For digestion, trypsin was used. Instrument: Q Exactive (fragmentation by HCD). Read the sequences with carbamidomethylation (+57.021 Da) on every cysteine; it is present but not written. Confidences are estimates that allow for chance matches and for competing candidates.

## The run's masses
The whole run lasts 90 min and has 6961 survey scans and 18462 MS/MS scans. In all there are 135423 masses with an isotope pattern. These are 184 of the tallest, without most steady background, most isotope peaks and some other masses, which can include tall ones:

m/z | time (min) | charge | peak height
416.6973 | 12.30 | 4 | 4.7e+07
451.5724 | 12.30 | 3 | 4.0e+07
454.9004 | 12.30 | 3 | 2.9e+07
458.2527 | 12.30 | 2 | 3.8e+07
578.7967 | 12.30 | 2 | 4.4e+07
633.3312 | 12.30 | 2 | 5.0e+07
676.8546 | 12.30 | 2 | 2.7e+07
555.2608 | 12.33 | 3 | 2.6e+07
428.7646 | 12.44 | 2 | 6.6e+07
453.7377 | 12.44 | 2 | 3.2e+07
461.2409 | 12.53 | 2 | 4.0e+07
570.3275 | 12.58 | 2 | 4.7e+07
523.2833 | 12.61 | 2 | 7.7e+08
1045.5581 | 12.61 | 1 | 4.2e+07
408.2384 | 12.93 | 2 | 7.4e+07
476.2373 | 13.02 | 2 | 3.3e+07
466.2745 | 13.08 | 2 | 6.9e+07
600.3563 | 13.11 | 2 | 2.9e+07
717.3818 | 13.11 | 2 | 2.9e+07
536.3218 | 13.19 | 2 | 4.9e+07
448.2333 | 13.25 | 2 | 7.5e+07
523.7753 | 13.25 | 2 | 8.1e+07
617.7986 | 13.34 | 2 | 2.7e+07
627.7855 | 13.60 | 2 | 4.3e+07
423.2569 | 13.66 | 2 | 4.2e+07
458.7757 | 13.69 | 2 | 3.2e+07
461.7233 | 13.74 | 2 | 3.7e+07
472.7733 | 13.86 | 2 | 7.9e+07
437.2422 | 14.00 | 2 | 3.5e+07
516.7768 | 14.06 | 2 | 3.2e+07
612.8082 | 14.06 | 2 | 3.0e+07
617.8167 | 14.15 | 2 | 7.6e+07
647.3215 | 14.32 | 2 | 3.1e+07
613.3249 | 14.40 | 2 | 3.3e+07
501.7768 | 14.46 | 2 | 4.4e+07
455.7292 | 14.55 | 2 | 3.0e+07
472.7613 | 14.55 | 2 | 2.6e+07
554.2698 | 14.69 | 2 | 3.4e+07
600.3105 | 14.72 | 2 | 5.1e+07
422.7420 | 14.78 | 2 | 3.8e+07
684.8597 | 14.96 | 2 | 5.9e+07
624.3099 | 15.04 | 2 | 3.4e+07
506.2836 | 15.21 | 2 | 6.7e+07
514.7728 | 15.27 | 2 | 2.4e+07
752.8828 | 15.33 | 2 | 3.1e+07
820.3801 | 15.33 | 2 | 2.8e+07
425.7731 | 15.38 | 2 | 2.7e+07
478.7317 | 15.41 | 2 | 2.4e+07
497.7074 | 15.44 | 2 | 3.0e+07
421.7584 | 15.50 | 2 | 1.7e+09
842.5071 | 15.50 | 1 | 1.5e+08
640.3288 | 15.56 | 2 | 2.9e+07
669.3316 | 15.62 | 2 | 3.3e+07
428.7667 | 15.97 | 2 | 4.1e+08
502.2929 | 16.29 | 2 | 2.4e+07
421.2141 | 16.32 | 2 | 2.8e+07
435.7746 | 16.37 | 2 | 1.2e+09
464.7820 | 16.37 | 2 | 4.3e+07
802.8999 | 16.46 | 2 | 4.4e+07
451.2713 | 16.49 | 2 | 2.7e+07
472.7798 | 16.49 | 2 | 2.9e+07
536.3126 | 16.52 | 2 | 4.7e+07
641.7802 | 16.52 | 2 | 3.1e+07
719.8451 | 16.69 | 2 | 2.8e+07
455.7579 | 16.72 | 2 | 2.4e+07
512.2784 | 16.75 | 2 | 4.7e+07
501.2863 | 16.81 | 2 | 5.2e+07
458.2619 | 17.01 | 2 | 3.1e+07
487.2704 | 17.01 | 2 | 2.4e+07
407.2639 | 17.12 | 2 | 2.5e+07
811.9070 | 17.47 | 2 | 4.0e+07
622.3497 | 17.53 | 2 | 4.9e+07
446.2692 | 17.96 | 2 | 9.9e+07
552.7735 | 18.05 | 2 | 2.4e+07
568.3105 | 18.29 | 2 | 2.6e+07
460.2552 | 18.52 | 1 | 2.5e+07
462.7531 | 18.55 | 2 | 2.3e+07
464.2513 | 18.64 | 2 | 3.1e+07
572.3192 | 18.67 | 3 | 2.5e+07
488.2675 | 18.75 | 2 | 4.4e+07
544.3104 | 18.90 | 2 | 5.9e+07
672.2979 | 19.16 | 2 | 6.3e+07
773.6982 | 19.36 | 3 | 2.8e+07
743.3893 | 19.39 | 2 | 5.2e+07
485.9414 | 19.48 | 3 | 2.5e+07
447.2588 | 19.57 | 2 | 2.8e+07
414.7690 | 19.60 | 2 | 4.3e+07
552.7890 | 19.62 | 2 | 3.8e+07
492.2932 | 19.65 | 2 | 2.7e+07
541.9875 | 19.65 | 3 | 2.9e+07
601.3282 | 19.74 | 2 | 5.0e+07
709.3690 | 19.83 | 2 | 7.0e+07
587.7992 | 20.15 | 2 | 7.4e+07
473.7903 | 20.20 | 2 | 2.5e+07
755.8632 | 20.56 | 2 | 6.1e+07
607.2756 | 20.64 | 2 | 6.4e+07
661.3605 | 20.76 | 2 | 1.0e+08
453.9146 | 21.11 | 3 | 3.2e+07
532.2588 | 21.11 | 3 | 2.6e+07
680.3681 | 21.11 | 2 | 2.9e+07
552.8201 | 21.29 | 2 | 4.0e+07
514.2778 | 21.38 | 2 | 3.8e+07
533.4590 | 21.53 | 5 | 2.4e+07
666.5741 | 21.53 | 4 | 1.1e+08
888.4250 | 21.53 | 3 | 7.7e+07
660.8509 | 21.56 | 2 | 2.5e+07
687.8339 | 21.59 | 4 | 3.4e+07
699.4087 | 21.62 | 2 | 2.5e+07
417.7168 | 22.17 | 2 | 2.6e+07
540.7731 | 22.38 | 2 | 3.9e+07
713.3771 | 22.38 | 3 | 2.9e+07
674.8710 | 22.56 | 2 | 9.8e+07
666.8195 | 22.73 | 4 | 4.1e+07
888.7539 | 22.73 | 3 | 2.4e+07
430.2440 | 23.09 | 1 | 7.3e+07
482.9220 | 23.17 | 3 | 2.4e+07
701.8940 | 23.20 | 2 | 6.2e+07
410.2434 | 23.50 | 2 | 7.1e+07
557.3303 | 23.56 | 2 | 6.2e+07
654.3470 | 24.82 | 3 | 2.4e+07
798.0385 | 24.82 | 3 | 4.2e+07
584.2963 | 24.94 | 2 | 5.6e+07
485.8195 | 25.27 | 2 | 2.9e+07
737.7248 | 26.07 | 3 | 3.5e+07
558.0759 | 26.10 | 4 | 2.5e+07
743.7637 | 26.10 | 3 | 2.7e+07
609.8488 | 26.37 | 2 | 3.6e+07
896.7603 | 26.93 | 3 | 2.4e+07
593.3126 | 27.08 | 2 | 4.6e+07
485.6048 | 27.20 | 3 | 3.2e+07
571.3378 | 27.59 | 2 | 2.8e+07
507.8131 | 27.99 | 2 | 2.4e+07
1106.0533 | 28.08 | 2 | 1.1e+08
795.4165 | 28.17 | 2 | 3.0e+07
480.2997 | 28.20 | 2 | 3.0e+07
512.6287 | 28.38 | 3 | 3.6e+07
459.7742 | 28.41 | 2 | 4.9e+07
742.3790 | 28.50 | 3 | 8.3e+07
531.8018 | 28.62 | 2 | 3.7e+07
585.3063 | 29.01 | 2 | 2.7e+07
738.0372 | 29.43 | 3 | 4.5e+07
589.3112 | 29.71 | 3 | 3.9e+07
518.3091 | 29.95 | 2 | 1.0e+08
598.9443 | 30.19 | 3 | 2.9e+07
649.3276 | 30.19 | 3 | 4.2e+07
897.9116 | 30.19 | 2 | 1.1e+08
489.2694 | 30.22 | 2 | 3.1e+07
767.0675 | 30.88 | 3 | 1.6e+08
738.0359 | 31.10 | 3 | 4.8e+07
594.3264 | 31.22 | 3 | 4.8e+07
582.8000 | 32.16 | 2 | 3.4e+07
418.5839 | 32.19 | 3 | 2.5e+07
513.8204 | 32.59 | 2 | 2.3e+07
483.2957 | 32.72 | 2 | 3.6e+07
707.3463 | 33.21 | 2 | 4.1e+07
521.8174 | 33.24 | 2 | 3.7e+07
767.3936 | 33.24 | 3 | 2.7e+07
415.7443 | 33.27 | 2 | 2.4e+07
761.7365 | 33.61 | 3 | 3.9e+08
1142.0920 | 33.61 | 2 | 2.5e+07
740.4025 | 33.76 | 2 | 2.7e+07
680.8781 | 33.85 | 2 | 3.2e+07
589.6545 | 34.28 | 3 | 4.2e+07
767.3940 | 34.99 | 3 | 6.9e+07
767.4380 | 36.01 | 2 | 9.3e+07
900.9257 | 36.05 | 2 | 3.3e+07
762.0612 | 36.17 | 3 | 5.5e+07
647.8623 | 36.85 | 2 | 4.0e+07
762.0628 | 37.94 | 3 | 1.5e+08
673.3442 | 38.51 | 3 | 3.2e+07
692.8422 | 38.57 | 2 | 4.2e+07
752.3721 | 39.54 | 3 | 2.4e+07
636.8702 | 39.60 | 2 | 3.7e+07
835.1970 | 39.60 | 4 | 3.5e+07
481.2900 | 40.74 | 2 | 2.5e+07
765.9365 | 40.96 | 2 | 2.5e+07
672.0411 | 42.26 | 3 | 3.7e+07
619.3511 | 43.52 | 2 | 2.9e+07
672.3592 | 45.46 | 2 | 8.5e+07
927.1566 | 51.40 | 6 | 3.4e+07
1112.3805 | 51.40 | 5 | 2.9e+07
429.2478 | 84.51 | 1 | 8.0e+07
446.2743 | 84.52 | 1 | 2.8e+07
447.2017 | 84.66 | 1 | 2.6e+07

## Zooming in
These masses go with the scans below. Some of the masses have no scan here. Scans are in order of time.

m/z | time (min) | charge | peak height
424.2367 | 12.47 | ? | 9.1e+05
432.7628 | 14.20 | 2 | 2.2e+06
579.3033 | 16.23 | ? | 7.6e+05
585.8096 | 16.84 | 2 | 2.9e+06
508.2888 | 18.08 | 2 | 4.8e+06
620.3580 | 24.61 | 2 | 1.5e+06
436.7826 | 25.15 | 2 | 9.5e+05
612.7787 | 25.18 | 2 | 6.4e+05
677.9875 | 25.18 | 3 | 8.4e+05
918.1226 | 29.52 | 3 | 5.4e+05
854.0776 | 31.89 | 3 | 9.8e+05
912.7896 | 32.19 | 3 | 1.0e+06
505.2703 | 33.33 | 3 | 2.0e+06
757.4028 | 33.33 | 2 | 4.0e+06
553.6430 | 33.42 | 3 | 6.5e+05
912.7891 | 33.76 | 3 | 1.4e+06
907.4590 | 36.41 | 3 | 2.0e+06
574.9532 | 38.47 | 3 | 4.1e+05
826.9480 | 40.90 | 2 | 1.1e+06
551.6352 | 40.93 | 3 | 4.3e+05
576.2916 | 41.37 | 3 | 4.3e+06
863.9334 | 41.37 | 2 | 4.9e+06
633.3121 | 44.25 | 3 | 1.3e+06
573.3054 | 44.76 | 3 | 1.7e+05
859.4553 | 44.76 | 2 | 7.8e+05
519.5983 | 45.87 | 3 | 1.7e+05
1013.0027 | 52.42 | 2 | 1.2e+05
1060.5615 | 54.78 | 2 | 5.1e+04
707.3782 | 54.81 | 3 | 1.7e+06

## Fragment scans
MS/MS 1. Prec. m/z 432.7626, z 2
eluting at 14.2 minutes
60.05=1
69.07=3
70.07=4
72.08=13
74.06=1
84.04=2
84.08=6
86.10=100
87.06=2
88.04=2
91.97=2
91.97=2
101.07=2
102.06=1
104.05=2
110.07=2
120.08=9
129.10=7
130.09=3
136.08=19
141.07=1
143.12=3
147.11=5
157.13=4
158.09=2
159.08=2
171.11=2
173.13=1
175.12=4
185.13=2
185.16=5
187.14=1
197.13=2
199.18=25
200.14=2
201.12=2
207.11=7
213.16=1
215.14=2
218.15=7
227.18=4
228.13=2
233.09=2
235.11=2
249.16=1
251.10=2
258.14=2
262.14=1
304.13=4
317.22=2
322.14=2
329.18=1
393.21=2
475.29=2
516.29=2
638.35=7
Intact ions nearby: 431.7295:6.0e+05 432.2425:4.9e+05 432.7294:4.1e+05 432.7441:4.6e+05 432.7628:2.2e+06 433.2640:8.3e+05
Top hit: IIYSAVAK
Estimated probability: 55%
Other contenders: IIYEKAK, 20%
Another sequence also explains some of the peaks.
Ion assignments (top candidate):
60.05: imm(S)
72.08: imm(V)
84.08: imm(K-17)
86.10: imm(L/I)
129.10: y1-18
130.09: y1-17
136.08: imm(Y)
141.07: int SA-18
143.12: int AV-28
147.11: y1
159.08: int SA
171.11: int AV
199.18: a2
200.14: y2-18
201.12: y2-17
218.15: y2
227.18: b2
233.09: int YS-18
251.10: int YS
258.14: int SAV
304.13: int YSA-18
317.22: y3
322.14: int YSA
329.18: int SAVA
475.29: y5
638.35: y6

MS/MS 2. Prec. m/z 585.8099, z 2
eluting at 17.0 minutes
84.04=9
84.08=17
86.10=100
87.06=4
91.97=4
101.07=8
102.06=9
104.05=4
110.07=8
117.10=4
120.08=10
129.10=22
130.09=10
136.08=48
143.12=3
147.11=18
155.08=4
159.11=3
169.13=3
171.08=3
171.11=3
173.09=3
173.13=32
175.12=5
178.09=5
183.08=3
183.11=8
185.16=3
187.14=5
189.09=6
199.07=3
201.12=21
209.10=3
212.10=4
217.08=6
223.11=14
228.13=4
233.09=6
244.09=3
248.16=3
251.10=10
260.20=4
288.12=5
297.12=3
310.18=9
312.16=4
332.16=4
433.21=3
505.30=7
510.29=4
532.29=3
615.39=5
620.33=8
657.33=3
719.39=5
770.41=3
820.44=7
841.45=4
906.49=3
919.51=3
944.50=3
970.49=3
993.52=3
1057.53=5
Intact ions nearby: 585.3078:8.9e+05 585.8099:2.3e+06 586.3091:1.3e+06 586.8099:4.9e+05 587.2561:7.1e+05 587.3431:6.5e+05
Top hit: ISEALM[+15.9949]TVYK
Estimated probability: 99%
Other contenders: none found
Ion assignments:
84.04: imm(E-18)
84.08: imm(K-17)
86.10: imm(L/I)
102.06: imm(E)
104.05: imm(M)
129.10: y1-18
130.09: y1-17
136.08: imm(Y)
147.11: y1
173.13: a2
183.11: b2-18
189.09: int SE-28
199.07: int SE-18
201.12: b2
217.08: int SE
288.12: int SEA
310.18: y2
312.16: b3-18
332.16: int ALM[+15.9949]
433.21: int ALM[+15.9949]T
510.29: y4
657.33: y5
770.41: y6
841.45: y7
906.49: y8-64
970.49: y8
993.52: y9-64
1057.53: y9

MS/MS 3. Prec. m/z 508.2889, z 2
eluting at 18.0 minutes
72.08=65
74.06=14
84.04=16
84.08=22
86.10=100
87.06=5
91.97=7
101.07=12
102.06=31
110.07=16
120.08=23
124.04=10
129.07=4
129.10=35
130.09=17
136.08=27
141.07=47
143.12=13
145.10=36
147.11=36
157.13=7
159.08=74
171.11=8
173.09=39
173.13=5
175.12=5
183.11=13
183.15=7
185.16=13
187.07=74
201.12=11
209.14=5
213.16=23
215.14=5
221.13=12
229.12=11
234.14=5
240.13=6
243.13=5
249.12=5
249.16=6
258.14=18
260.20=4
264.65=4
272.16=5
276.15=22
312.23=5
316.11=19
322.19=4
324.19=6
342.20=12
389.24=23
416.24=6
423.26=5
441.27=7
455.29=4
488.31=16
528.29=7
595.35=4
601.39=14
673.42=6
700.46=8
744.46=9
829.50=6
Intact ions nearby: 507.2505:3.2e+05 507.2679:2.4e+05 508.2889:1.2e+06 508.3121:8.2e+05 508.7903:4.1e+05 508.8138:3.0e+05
Top hit: GEEVLVIEK
Estimated probability: 99%
Other contenders: none found
Ion assignments:
72.08: imm(V)
84.04: imm(E-18)
84.08: imm(K-17)
86.10: imm(L/I)
102.06: imm(E)
129.10: y1-18
130.09: y1-17
147.11: y1
159.08: a2
185.16: int VL-28
187.07: b2
201.12: int EV-28
213.16: int VL
215.14: int IE-28
229.12: int EV
243.13: int IE
258.14: y2-18
276.15: y2
312.23: int VLV
316.11: b3
324.19: int EVL-18
342.20: int EVL
389.24: y3
441.27: int EVLV
455.29: int LVIE
488.31: y4
601.39: y5
700.46: y6
829.50: y7

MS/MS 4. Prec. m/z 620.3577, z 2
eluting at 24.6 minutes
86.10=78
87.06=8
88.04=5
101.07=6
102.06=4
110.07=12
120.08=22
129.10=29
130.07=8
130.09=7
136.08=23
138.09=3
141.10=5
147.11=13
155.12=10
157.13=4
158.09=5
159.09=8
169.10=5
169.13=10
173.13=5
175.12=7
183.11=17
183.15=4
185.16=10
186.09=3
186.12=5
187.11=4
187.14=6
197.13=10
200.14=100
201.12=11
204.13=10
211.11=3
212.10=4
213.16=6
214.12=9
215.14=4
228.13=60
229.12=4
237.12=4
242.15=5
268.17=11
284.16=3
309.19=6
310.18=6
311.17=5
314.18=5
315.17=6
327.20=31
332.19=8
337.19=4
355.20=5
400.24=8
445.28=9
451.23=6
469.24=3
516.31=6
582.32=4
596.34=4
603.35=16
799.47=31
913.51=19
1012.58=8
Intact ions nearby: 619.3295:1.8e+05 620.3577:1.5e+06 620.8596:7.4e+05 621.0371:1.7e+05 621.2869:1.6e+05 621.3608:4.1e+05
Top hit: NLVNPVSALQGK
Estimated probability: 99%
Other contenders: none found
Ion assignments:
86.10: imm(L/I)
87.06: a1
101.07: imm(Q)
129.10: y1-18
130.09: y1-17
147.11: y1
158.09: int QG-28
169.13: int PV-28
185.16: int LV-28
186.09: int QG
186.12: y2-18
187.11: y2-17
197.13: int PV
200.14: a2
204.13: y2
211.11: b2-17
212.10: int NP
213.16: int LV
214.12: int VN
228.13: b2
242.15: int LQ
284.16: int PVS
309.19: b3-18
310.18: b3-17
311.17: int VNP
314.18: y3-18
315.17: y3-17
327.20: b3
332.19: y3
355.20: int PVSA
400.24: y8^2
445.28: y4
516.31: y5
596.34: int PVSALQ
603.35: y6
799.47: y8
913.51: y9
1012.58: y10

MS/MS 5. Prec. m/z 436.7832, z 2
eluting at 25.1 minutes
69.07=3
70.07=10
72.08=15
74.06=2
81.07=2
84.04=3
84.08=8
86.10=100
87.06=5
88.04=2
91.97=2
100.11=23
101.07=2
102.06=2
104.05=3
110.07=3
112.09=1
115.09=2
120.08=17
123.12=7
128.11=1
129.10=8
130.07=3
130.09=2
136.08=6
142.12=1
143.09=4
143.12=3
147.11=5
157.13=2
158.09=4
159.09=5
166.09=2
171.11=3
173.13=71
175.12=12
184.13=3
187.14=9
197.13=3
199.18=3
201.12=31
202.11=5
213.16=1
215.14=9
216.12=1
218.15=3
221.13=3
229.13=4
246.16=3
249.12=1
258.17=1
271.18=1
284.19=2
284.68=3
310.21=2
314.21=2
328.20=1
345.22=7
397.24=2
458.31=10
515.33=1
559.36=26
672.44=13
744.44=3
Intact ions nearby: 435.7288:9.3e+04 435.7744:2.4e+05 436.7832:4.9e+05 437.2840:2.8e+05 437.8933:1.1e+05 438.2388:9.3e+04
Top hit: SILTIVAR
Estimated probability: 90%
Other contenders: none found
Ion assignments:
72.08: imm(V)
74.06: imm(T)
86.10: imm(L/I)
112.09: imm(R-17)
143.12: int VA-28
158.09: y1-17
171.11: int VA
173.13: a2
175.12: y1
187.14: int LT-28
197.13: int LT-18
201.12: b2
213.16: int IV
215.14: int LT
229.13: y2-17
246.16: y2
271.18: y5-18^2
314.21: b3
328.20: y3-17
345.22: y3
397.24: b4-18
458.31: y4
559.36: y5
672.44: y6

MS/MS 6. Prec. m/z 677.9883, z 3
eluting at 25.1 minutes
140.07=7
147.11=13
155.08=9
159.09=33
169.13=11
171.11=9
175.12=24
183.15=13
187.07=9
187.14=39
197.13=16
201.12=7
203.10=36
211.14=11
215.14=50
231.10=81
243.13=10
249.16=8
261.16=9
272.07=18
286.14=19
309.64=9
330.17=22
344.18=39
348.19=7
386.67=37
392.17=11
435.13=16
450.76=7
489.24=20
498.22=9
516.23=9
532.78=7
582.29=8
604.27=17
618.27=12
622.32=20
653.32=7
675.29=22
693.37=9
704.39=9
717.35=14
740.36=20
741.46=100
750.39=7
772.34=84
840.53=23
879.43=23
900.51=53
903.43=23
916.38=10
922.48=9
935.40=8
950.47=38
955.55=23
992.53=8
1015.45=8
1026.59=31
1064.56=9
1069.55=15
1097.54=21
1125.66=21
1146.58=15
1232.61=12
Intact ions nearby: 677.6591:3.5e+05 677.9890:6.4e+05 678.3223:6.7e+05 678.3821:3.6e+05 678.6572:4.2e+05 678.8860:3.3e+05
Top hit: AEEHGYTQVLWLDGQER isolated at M+1
Estimated probability: 90%
Other contenders: none found
Ion assignments:
159.09: imm(W)
175.12: y1
489.24: y4
604.27: y5
622.32: y10^2
717.35: y6
903.43: y7
916.38: b8
1015.45: b9

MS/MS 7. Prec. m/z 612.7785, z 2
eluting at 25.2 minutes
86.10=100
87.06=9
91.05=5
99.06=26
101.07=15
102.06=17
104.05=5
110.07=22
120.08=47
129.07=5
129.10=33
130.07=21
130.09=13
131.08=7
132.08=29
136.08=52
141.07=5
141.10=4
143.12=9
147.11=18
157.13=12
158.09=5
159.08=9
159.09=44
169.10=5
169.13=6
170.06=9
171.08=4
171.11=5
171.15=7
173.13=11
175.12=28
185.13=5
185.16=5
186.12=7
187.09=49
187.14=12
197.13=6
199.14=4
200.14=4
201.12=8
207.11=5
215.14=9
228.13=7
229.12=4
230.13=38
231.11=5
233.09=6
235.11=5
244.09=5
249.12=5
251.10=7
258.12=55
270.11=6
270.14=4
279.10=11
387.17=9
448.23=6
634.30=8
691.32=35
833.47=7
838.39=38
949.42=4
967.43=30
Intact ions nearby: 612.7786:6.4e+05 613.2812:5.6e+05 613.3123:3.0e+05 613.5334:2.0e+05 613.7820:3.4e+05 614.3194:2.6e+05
Top hit: AWEFGGECIR
Estimated probability: 99%
Other contenders: none found
Ion assignments:
86.10: imm(L/I)
102.06: imm(E)
120.08: imm(F)
158.09: y1-17
159.09: imm(W)
175.12: y1
230.13: a2
244.09: int GGE
258.12: b2
387.17: b3
448.23: y3
634.30: y5
691.32: y6
838.39: y7
949.42: y8-18
967.43: y8

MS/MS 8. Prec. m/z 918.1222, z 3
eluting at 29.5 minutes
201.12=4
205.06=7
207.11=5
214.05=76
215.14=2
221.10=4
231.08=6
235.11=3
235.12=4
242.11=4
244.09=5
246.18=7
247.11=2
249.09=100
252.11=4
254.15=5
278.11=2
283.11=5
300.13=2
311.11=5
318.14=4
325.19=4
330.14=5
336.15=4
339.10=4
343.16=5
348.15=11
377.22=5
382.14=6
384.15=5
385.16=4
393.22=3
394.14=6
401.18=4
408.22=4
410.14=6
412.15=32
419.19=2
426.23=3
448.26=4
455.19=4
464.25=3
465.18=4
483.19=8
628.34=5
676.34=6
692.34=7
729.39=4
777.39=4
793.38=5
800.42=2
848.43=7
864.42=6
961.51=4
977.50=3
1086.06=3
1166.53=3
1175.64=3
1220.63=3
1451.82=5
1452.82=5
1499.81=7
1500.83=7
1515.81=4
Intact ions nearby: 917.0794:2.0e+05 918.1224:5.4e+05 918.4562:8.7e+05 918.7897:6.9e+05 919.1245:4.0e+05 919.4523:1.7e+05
Top hit: TM[+15.9949]YATSALM[+15.9949]NHPGVATILATGGNAMVK
Estimated probability: 85%
Other contenders: none found
Ion assignments:
207.11: int YA-28
215.14: int TI
231.08: b2-18
235.11: int YA
235.12: int HP
246.18: y2
249.09: b2
252.11: int NH
254.15: int PGV
283.11: int M[+15.9949]Y-28
300.13: int GGNA
311.11: int M[+15.9949]Y
318.14: int YAT-18
325.19: int PGVA
330.14: int TGGN
336.15: int YAT
348.15: b3-64
377.22: y3
382.14: int M[+15.9949]YA
394.14: b3-18
412.15: b3
419.19: b4-64
426.23: int PGVAT
448.26: y4
455.19: a4
465.18: b4-18
483.19: b4
676.34: y7
777.39: y8
848.43: y9
961.51: y10
1175.64: y12
1499.81: y16

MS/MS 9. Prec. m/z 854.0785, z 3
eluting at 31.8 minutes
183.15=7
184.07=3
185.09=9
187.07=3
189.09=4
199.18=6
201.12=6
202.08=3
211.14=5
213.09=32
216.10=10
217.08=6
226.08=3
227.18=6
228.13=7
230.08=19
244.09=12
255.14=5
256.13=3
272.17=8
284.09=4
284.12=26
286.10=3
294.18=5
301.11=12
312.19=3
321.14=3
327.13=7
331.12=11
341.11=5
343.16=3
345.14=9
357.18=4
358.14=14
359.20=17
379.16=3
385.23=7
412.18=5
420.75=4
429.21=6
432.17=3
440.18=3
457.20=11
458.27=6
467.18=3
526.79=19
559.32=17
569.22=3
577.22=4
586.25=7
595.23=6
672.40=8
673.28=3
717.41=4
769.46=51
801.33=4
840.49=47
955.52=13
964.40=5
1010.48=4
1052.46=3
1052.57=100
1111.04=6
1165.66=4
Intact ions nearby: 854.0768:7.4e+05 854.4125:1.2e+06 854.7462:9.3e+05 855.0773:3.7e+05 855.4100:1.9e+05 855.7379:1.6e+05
Top hit: NDAGVESQYSTDQLPDAPLTVSPR
Estimated probability: 99%
Other contenders: none found
Ion assignments:
183.15: int LP-28
185.09: int SP
187.07: int DA
189.09: int ST
201.12: int TV
202.08: a2
211.14: int LP
213.09: int PD
216.10: int SQ
217.08: int ES
228.13: int AGV
230.08: b2
244.09: int DQ
255.14: y2-17
272.17: y2
284.09: b3-17
284.12: int PDA
294.18: int PLT-18
301.11: b3
312.19: int PLT
327.13: int ESQ-18
341.11: b4-17
343.16: int DAGV
345.14: int ESQ
357.18: int DQL
358.14: b4
359.20: y3
379.16: int SQY
385.23: y7^2
420.75: y8^2
429.21: a5
432.17: int STDQ
440.18: b5-17
457.20: b5
458.27: y4
467.18: int YSTD
526.79: y10^2
559.32: y5
569.22: b6-17
586.25: b6
672.40: y6
673.28: b7
769.46: y7
801.33: b8
840.49: y8
955.52: y9
964.40: b9
1052.57: y10
1165.66: y11

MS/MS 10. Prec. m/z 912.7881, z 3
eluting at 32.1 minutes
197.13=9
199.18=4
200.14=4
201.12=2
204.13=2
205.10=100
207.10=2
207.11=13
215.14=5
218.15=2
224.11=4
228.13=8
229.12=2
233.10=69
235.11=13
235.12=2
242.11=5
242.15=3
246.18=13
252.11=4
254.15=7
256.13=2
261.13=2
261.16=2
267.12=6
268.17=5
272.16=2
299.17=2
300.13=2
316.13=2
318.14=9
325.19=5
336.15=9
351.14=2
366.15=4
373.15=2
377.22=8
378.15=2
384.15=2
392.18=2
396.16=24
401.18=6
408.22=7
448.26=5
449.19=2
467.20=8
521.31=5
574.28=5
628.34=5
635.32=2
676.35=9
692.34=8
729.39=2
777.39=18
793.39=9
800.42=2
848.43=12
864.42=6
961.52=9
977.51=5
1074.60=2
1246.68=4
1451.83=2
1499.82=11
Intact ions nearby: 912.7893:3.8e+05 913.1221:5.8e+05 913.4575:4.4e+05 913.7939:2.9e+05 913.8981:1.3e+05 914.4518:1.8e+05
Relative to scan 8, this peptide measures about 16.00 Da lighter. Recurring here: that scan's y2, y3, y4, y7, y8, y9, y10 and y16. Shifted by that mass: that scan's b2 to 233.10, b3 to 396.16, b4 to 467.20.
Top hit: TMYATSALM[+15.9949]NHPGVATILATGGNAMVK
Estimated probability: 99%
Other contenders: none found
Ion assignments:
197.13: int TI-18
205.10: a2
207.11: int YA-28
215.14: int TI
224.11: int NH-28
228.13: int GVA
233.10: b2
235.11: int YA
235.12: int HP
246.18: y2
252.11: int NH
254.15: int PGV
261.13: int LM[+15.9949]
272.16: int SAL
300.13: int GGNA
318.14: int YAT-18
325.19: int PGVA
336.15: int YAT
366.15: int MYA
377.22: y3
378.15: b3-18
396.16: b3
448.26: y4
449.19: b4-18
467.20: b4
676.35: y7
777.39: y8
848.43: y9
961.52: y10
1074.60: y11
1246.68: y13
1499.82: y16

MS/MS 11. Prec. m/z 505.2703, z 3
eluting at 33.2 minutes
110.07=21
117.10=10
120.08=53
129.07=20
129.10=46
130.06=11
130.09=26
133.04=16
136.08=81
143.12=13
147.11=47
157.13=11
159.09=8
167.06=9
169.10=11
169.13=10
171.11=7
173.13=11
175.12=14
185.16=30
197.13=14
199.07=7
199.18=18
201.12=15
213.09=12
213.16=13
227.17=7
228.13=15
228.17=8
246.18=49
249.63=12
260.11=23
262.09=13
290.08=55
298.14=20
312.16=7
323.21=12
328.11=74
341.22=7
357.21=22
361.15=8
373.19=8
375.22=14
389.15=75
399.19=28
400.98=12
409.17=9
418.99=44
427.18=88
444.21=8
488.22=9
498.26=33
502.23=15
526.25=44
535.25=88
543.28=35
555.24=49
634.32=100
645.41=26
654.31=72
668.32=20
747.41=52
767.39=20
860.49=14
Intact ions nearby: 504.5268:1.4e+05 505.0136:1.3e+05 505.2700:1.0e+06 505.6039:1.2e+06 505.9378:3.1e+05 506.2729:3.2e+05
Top hit: VPDDVQILVCEVK
Estimated probability: 99%
Other contenders: none found
Ion assignments:
129.10: y1-18
130.09: y1-17
133.04: imm(C(cam))
147.11: y1
169.13: a2
197.13: b2
228.17: y2-18
246.18: y2
312.16: b3
328.11: int PDD
341.22: int VQI
357.21: y3-18
373.19: int LVC
375.22: y3
389.15: int VCE
399.19: a4
409.17: b4-18
427.18: b4
488.22: int VCEV
498.26: a5
502.23: int LVCE
526.25: b5
535.25: y4
555.24: int PDDVQ
634.32: y5
654.31: b6
668.32: int PDDVQI
747.41: y6
767.39: b7
860.49: y7

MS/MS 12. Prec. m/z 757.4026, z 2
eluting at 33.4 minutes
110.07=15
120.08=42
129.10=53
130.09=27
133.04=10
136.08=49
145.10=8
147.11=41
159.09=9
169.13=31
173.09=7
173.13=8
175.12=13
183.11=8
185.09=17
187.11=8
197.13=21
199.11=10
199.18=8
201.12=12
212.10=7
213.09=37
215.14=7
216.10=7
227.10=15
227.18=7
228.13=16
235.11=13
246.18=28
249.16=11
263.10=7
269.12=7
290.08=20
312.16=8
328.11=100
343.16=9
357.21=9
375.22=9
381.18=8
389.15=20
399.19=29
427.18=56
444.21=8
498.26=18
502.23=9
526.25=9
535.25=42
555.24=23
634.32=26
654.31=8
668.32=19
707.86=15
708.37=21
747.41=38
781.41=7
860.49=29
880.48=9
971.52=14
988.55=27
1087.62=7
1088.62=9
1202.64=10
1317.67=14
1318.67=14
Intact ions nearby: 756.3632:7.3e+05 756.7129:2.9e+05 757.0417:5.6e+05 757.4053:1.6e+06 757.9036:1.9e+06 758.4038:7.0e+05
The same neutral mass as scan 11, at another charge and at about the same time. Recurring here: that scan's b6, y1, y2, y3, y4, y5, y6 and y7.
Top hit: VPDDVQILVCEVK
Estimated probability: 99%
Other contenders: none found
Ion assignments:
129.10: y1-18
130.09: y1-17
133.04: imm(C(cam))
147.11: y1
169.13: a2
197.13: b2
246.18: y2
312.16: b3
328.11: int PDD
343.16: int DVQ
357.21: y3-18
375.22: y3
389.15: int VCE
399.19: a4
427.18: b4
498.26: a5
502.23: int LVCE
526.25: b5
535.25: y4
555.24: int PDDVQ
634.32: y5
654.31: b6
668.32: int PDDVQI
707.86: y12^2
708.37: y12^2+i
747.41: y6
860.49: y7
880.48: b8
971.52: y8-17
988.55: y8
1087.62: y9
1088.62: y9+i
1202.64: y10
1317.67: y11
1318.67: y11+i

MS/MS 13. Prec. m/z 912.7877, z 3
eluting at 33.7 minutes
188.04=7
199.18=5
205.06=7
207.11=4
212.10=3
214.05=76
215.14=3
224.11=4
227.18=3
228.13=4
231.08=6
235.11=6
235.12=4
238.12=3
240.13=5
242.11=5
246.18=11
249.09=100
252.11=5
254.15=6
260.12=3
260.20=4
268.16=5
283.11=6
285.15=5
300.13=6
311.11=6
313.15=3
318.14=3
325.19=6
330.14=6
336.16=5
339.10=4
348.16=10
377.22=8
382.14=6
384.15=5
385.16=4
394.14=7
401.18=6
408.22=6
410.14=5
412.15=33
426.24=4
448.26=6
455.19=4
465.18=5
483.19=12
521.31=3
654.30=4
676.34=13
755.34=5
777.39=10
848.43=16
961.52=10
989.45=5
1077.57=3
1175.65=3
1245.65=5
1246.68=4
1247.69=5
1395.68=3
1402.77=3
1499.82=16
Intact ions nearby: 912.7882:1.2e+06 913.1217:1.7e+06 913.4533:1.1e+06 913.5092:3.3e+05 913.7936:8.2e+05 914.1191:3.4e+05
The same precursor as scan 10, but 2 min later. A modification may sit on another residue here, which would move the fragments between the two sites. Recurring here: scan 10's y3, y4, y7, y8, y9, y10, y13 and y16.
Top hit: TM[+15.9949]YATSALMNHPGVATILATGGNAMVK
Estimated probability: 99%
Other contenders: none found
Ion assignments:
199.18: int IL-28
207.11: int YA-28
215.14: int TI
224.11: int NH-28
227.18: int IL
228.13: int GVA
231.08: b2-18
235.11: int YA
235.12: int HP
242.11: int ATS-18
246.18: y2
249.09: b2
252.11: int NH
254.15: int PGV
260.12: int ATS
283.11: int M[+15.9949]Y-28
300.13: int GGNA
311.11: int M[+15.9949]Y
318.14: int YAT-18
325.19: int PGVA
330.14: int TGGN
336.16: int YAT
348.16: b3-64
377.22: y3
382.14: int M[+15.9949]YA
394.14: b3-18
412.15: b3
426.24: int PGVAT
448.26: y4
455.19: a4
465.18: b4-18
483.19: b4
676.34: y7
777.39: y8
848.43: y9
961.52: y10
1175.65: y12
1246.68: y13
1247.69: y13+i
1402.77: y15
1499.82: y16

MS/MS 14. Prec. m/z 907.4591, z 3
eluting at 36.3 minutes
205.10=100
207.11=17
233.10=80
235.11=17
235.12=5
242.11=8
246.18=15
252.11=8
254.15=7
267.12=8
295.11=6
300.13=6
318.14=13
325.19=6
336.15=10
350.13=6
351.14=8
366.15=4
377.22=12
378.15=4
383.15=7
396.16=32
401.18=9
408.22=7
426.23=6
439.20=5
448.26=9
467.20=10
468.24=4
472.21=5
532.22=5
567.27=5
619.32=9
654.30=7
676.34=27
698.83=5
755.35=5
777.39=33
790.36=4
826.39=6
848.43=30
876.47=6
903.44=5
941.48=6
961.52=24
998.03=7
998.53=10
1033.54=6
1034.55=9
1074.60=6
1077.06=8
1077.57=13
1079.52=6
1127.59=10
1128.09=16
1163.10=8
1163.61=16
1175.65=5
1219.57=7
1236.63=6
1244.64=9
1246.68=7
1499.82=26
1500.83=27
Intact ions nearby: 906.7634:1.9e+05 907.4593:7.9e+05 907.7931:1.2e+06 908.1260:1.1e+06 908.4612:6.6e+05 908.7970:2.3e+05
Compared with scan 13, the neutral mass is about 15.99 Da lighter. The peaks in common include that scan's y4, y7, y8, y9, y10, y12, y13 and y16. Moved by the same mass: that scan's b3 to 396.16, b4 to 467.20.
Top hit: TMYATSALMNHPGVATILATGGNAMVK
Estimated probability: 99%
Other contenders: none found
Ion assignments:
205.10: a2
207.11: int YA-28
233.10: b2
235.11: int YA
235.12: int HP
246.18: y2
252.11: int NH
254.15: int PGV
267.12: int MY-28
295.11: int MY
300.13: int GGNA
318.14: int YAT-18
325.19: int PGVA
336.15: int YAT
366.15: int MYA
377.22: y3
378.15: b3-18
383.15: int MNH
396.16: b3
426.23: int PGVAT
439.20: a4
448.26: y4
467.20: b4
619.32: y6
676.34: y7
777.39: y8
848.43: y9
941.48: y19^2
961.52: y10
998.03: y20^2
998.53: y20^2+i
1033.54: y21^2
1074.60: y11
1077.06: y22^2
1077.57: y22^2+i
1127.59: y23^2
1128.09: y23^2+i
1163.10: y24^2
1163.61: y24^2+i
1175.65: y12
1244.64: y25^2
1246.68: y13
1499.82: y16
1500.83: y16+i

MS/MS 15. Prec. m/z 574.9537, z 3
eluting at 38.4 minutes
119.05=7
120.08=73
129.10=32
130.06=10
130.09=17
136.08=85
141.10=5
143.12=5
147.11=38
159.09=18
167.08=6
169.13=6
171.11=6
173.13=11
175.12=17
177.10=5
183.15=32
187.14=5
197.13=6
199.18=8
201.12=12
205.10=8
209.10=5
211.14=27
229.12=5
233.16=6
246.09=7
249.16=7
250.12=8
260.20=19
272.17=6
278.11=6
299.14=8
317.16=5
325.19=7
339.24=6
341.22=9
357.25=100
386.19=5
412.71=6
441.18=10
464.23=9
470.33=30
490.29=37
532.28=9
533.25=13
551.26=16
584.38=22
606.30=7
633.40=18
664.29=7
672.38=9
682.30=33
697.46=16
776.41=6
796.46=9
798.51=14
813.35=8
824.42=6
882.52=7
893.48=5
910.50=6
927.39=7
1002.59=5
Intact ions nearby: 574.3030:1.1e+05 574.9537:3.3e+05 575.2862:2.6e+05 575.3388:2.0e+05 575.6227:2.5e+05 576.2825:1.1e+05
Top hit: KGMFSMMNYYLPLK
Estimated probability: 99%
Other contenders: none found
Ion assignments:
120.08: imm(F)
129.10: y1-18
130.09: y1-17
136.08: imm(Y)
147.11: y1
183.15: int LP-28
211.14: int LP
246.09: int MN
250.12: int NY-28
260.20: y2
278.11: int NY
317.16: b3
339.24: y3-18
357.25: y3
441.18: int NYY
464.23: b4
470.33: y4
533.25: b5-18
551.26: b5
633.40: y5
664.29: b6-18
682.30: b6
796.46: y6
813.35: b7
893.48: y7-17
910.50: y7
927.39: b8

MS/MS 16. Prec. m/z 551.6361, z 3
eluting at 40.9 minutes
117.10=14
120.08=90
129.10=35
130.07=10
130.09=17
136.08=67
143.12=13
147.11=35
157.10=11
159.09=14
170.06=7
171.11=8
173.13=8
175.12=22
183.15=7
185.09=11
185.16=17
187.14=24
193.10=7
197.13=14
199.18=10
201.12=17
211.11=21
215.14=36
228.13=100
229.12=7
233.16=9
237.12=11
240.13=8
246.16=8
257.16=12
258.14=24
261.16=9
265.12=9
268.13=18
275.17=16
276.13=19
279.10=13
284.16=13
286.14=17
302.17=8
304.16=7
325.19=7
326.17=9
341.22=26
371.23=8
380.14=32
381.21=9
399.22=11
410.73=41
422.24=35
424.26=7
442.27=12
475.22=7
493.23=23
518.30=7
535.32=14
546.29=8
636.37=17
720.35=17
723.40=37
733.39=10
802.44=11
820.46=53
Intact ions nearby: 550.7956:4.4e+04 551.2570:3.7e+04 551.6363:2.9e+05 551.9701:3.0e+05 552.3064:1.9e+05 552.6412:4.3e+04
Top hit: VQITYDLPSTLFQK
Estimated probability: 99%
Other contenders: none found
Ion assignments:
120.08: imm(F)
129.10: y1-18
130.09: y1-17
136.08: imm(Y)
147.11: y1
157.10: int PS-28
185.09: int PS
187.14: int IT-28
197.13: int IT-18
201.12: int DL-28
211.11: b2-17
215.14: int IT
228.13: b2
229.12: int DL
233.16: int LF-28
237.12: int TY-28
257.16: y2-18
258.14: y2-17
261.16: int LF
265.12: int TY
268.13: int PST-18
275.17: y2
276.13: int FQ
279.10: int YD
284.16: int STL-18
286.14: int PST
302.17: int STL
326.17: int DLP
341.22: b3
380.14: int TYD
399.22: int LPST
410.73: y7^2
422.24: y3
424.26: b4-18
442.27: b4
493.23: int ITYD
518.30: y4-17
535.32: y4
546.29: int PSTLF
636.37: y5
720.35: b6
723.40: y6
802.44: y7-18
820.46: y7

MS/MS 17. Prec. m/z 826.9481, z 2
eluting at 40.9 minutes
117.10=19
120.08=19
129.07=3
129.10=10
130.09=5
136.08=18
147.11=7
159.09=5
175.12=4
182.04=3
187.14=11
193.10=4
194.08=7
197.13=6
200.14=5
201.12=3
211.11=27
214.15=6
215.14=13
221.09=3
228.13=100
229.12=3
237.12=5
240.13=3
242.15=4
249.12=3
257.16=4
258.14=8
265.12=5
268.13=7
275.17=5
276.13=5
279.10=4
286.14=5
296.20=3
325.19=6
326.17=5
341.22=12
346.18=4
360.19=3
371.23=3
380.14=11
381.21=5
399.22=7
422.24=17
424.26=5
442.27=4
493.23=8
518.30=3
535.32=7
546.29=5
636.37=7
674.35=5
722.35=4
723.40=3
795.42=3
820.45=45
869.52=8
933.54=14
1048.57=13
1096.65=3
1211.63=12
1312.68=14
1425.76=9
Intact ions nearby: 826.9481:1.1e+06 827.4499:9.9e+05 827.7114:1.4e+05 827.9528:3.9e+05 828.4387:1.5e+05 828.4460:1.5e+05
The same neutral mass as scan 16, in a different charge state and at about the same time. Recurring here: scan 16's b4, y1, y2, y3, y4, y5, y6 and y7.
Top hit: VQITYDLPSTLFQK
Estimated probability: 99%
Other contenders: none found
Ion assignments:
120.08: imm(F)
129.10: y1-18
130.09: y1-17
136.08: imm(Y)
147.11: y1
187.14: int IT-28
197.13: int IT-18
200.14: a2
201.12: int DL-28
211.11: b2-17
214.15: int QI-28
215.14: int IT
228.13: b2
229.12: int DL
237.12: int TY-28
242.15: int QI
257.16: y2-18
258.14: y2-17
265.12: int TY
268.13: int PST-18
275.17: y2
276.13: int FQ
279.10: int YD
286.14: int PST
326.17: int DLP
341.22: b3
380.14: int TYD
399.22: int LPST
422.24: y3
424.26: b4-18
442.27: b4
493.23: int ITYD
518.30: y4-17
535.32: y4
546.29: int PSTLF
636.37: y5
674.35: int PSTLFQ
723.40: y6
820.45: y7
933.54: y8
1048.57: y9
1211.63: y10
1312.68: y11
1425.76: y12

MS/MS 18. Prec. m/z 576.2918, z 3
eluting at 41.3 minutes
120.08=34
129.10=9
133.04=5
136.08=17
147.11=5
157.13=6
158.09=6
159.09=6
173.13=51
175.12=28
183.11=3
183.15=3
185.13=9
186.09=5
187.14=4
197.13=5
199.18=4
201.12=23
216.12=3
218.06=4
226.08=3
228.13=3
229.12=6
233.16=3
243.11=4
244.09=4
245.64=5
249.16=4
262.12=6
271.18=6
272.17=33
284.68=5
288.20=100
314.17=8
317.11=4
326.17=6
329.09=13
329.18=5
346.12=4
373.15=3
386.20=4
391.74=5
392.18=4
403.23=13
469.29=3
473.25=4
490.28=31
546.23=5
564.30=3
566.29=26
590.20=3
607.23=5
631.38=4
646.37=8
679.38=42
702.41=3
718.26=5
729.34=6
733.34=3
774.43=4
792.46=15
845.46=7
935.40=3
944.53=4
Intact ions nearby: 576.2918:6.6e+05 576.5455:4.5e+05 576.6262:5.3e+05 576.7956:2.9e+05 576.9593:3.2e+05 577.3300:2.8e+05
Top hit: TVQGCFNQLLYDIR
Estimated probability: 99%
Other contenders: none found
Ion assignments:
120.08: imm(F)
133.04: imm(C(cam))
136.08: imm(Y)
158.09: y1-17
173.13: a2
175.12: y1
183.11: b2-18
186.09: int QG
201.12: b2
218.06: int GC
228.13: int VQ
229.12: int DI
243.11: int NQ
262.12: int FN
271.18: y2-17
288.20: y2
329.18: b3
346.12: int QGC
386.20: b4
392.18: int LYD
403.23: y3
546.23: b5
566.29: y4
679.38: y5
792.46: y6
935.40: b8

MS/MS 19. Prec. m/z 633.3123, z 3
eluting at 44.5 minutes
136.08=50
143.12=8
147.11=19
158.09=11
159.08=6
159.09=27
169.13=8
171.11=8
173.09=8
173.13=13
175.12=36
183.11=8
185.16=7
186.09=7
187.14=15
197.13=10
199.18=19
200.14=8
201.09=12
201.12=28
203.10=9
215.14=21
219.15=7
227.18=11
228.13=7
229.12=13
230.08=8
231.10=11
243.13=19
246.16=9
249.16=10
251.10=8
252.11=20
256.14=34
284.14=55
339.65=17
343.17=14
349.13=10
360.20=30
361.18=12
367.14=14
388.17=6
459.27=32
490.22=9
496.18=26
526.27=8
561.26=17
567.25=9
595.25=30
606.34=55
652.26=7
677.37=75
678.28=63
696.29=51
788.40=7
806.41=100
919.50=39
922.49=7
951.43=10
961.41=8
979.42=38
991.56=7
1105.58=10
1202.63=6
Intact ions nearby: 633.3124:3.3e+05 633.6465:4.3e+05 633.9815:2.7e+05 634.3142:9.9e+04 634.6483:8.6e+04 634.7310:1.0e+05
Top hit: HNDEVTPWIEAFVNAR
Estimated probability: 99%
Other contenders: none found
Ion assignments:
158.09: y1-17
159.09: imm(W)
173.09: int EA-28
173.13: int VT-28
175.12: y1
183.11: int VT-18
186.09: int NA
201.09: int EA
201.12: int VT
215.14: int IE-28
229.12: int EV
230.08: int ND
243.13: int IE
246.16: y2
252.11: b2
256.14: int PW-28
284.14: int PW
339.65: b6-18^2
343.17: y3-17
349.13: b3-18
360.20: y3
367.14: b3
388.17: b7-18^2
459.27: y4
496.18: b4
526.27: int PWIE
567.25: a5
595.25: b5
606.34: y5
677.37: y6
678.28: b6-18
696.29: b6
788.40: y7-18
806.41: y7
919.50: y8
951.43: a8
961.41: b8-18
979.42: b8
1105.58: y9
1202.63: y10

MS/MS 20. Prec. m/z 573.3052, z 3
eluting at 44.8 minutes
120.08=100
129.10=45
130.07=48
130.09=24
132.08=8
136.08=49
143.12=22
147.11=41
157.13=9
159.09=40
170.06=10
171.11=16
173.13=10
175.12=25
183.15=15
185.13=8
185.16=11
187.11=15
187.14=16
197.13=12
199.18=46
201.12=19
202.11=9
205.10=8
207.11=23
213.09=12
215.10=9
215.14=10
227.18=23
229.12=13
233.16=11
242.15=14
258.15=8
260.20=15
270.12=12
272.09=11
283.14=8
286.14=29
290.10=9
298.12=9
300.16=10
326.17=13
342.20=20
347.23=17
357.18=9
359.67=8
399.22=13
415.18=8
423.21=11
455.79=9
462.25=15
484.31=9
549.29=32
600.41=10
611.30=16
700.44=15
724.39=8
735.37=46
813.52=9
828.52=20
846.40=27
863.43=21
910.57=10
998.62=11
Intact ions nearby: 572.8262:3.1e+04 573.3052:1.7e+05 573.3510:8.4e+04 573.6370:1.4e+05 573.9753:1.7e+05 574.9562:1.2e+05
Top hit: LLDGLETIQWSDSIK
Estimated probability: 99%
Other contenders: none found
Ion assignments:
129.10: y1-18
130.09: y1-17
147.11: y1
159.09: imm(W)
199.18: a2
227.18: b2
260.20: y2
272.09: int SDS-18
286.14: int LDG
290.10: int SDS
300.16: int GLE
342.20: b3
347.23: y3
359.67: y6-17^2
399.22: b4
415.18: int DGLE
423.21: y7-18^2
462.25: y4
549.29: y5
724.39: b7-18
735.37: y6
846.40: y7-17
863.43: y7

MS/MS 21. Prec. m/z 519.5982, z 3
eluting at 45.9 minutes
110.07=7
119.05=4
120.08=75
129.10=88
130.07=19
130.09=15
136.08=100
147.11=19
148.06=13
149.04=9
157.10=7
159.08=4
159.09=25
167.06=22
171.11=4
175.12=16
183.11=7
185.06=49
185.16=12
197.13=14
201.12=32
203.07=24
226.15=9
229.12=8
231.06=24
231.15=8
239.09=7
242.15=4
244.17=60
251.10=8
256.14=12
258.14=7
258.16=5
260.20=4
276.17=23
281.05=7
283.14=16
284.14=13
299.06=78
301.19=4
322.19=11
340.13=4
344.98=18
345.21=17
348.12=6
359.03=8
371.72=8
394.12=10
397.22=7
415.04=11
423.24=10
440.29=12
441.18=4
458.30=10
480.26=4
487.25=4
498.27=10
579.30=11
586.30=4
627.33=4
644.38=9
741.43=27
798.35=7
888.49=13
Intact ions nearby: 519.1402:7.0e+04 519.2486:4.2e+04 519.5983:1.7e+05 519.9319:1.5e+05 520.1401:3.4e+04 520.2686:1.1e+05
Top hit: DDYFKFPWLTPK
Estimated probability: 99%
Other contenders: none found
Ion assignments:
120.08: imm(F)
129.10: y1-18
130.09: y1-17
136.08: imm(Y)
147.11: y1
159.09: imm(W)
203.07: a2
226.15: y2-18
231.06: b2
244.17: y2
256.14: int PW-28
276.17: int FK
284.14: int PW
345.21: y3
394.12: b3
397.22: int PWL
423.24: int FKF
440.29: y4-18
458.30: y4
498.27: int PWLT
586.30: int YFKF
644.38: y5
741.43: y6
798.35: b6-18
888.49: y7

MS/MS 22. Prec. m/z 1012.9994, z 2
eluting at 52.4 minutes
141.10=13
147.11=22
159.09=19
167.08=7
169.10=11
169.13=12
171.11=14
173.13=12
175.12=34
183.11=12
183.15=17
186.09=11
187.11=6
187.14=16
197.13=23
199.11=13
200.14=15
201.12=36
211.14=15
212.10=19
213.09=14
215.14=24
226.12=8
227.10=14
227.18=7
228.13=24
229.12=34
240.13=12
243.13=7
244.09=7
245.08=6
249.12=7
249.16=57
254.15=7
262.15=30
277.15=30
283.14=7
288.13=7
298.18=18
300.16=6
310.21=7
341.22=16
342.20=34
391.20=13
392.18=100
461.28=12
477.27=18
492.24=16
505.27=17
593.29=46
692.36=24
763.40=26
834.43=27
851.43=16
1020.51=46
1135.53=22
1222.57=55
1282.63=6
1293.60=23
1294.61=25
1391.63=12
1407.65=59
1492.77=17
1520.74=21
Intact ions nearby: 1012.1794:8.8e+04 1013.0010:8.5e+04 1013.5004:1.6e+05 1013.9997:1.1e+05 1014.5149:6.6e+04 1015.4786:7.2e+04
Top hit: YLDILNASDWAAVTTESR
Estimated probability: 50%
Other contenders: YLDLLNASDWAAVTTESR, 50%
I/L variants: identical fragment masses.
Ion assignments (top candidate):
159.09: imm(W)
171.11: int AV
173.13: int VT-28
175.12: y1
183.11: int VT-18
186.09: int NA
200.14: int LN-28
201.12: int VT
227.18: int IL
228.13: int LN
229.12: int LD
249.16: a2
262.15: y2
277.15: b2
341.22: int ILN
342.20: int LDI
391.20: y3
392.18: b3
477.27: a4
492.24: y4
505.27: b4
593.29: y5
692.36: y6
763.40: y7
834.43: y8
1020.51: y9
1135.53: y10
1222.57: y11
1293.60: y12
1407.65: y13
1520.74: y14

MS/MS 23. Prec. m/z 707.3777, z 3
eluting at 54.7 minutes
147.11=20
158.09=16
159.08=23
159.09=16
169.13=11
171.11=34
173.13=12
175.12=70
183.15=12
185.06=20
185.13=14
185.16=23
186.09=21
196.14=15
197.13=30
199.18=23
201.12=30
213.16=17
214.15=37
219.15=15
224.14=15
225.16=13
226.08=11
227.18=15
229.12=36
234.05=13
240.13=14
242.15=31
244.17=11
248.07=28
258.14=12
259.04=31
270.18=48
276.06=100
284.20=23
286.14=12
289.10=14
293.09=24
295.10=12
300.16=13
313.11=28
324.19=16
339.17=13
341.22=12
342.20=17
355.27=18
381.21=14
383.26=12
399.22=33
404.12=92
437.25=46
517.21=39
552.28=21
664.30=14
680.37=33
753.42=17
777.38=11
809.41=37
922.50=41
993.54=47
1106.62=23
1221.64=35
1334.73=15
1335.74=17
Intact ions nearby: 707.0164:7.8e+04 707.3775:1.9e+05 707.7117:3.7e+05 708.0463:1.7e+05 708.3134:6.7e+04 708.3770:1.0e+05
Top hit: DCQLVGLLDLALEKDYVR
Estimated probability: 99%
Other contenders: none found
Ion assignments:
158.09: y1-17
171.11: int GL
175.12: y1
185.13: int LA
185.16: int LV-28
199.18: int LL-28
201.12: int LD-28
213.16: int LV
214.15: int QL-28
227.18: int LL
229.12: int LD
240.13: int EK-18
242.15: int QL
248.07: a2
258.14: int EK
270.18: int LVG
276.06: b2
284.20: int GLL
289.10: int CQ
300.16: int DLA
341.22: int QLV
342.20: int LLD
383.26: int LVGL
399.22: int GLLD
404.12: b3
437.25: y3
517.21: b4
552.28: y4
680.37: y5
809.41: y6
922.50: y7
993.54: y8
1106.62: y9
1221.64: y10
1334.73: y11
1335.74: y11+i

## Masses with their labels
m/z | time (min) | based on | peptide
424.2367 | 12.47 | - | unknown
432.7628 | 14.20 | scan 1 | IIYSAVAK (uncertain)
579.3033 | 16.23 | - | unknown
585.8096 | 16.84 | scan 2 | ISEALM[+15.9949]TVYK
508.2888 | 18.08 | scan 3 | GEEVLVIEK
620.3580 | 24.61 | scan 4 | NLVNPVSALQGK
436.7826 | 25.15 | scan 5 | SILTIVAR
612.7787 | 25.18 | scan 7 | AWEFGGECIR
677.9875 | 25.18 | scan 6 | AEEHGYTQVLWLDGQER isolated at M+1
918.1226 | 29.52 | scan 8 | TM[+15.9949]YATSALM[+15.9949]NHPGVATILATGGNAMVK
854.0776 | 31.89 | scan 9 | NDAGVESQYSTDQLPDAPLTVSPR
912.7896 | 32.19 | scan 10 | TMYATSALM[+15.9949]NHPGVATILATGGNAMVK
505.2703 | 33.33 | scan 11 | VPDDVQILVCEVK
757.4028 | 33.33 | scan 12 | VPDDVQILVCEVK
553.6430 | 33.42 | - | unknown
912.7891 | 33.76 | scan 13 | TM[+15.9949]YATSALMNHPGVATILATGGNAMVK
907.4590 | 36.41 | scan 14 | TMYATSALMNHPGVATILATGGNAMVK
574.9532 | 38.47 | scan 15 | KGMFSMMNYYLPLK
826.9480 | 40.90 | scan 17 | VQITYDLPSTLFQK
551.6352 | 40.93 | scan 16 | VQITYDLPSTLFQK
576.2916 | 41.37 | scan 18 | TVQGCFNQLLYDIR
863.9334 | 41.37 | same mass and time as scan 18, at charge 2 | TVQGCFNQLLYDIR
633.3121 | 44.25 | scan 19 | HNDEVTPWIEAFVNAR
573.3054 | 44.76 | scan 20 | LLDGLETIQWSDSIK
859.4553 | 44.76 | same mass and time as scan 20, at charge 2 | LLDGLETIQWSDSIK
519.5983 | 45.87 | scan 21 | DDYFKFPWLTPK
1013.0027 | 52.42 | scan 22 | YLDILNASDWAAVTTESR (I or L uncertain)
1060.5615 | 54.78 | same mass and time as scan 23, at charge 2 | DCQLVGLLDLALEKDYVR
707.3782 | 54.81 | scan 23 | DCQLVGLLDLALEKDYVR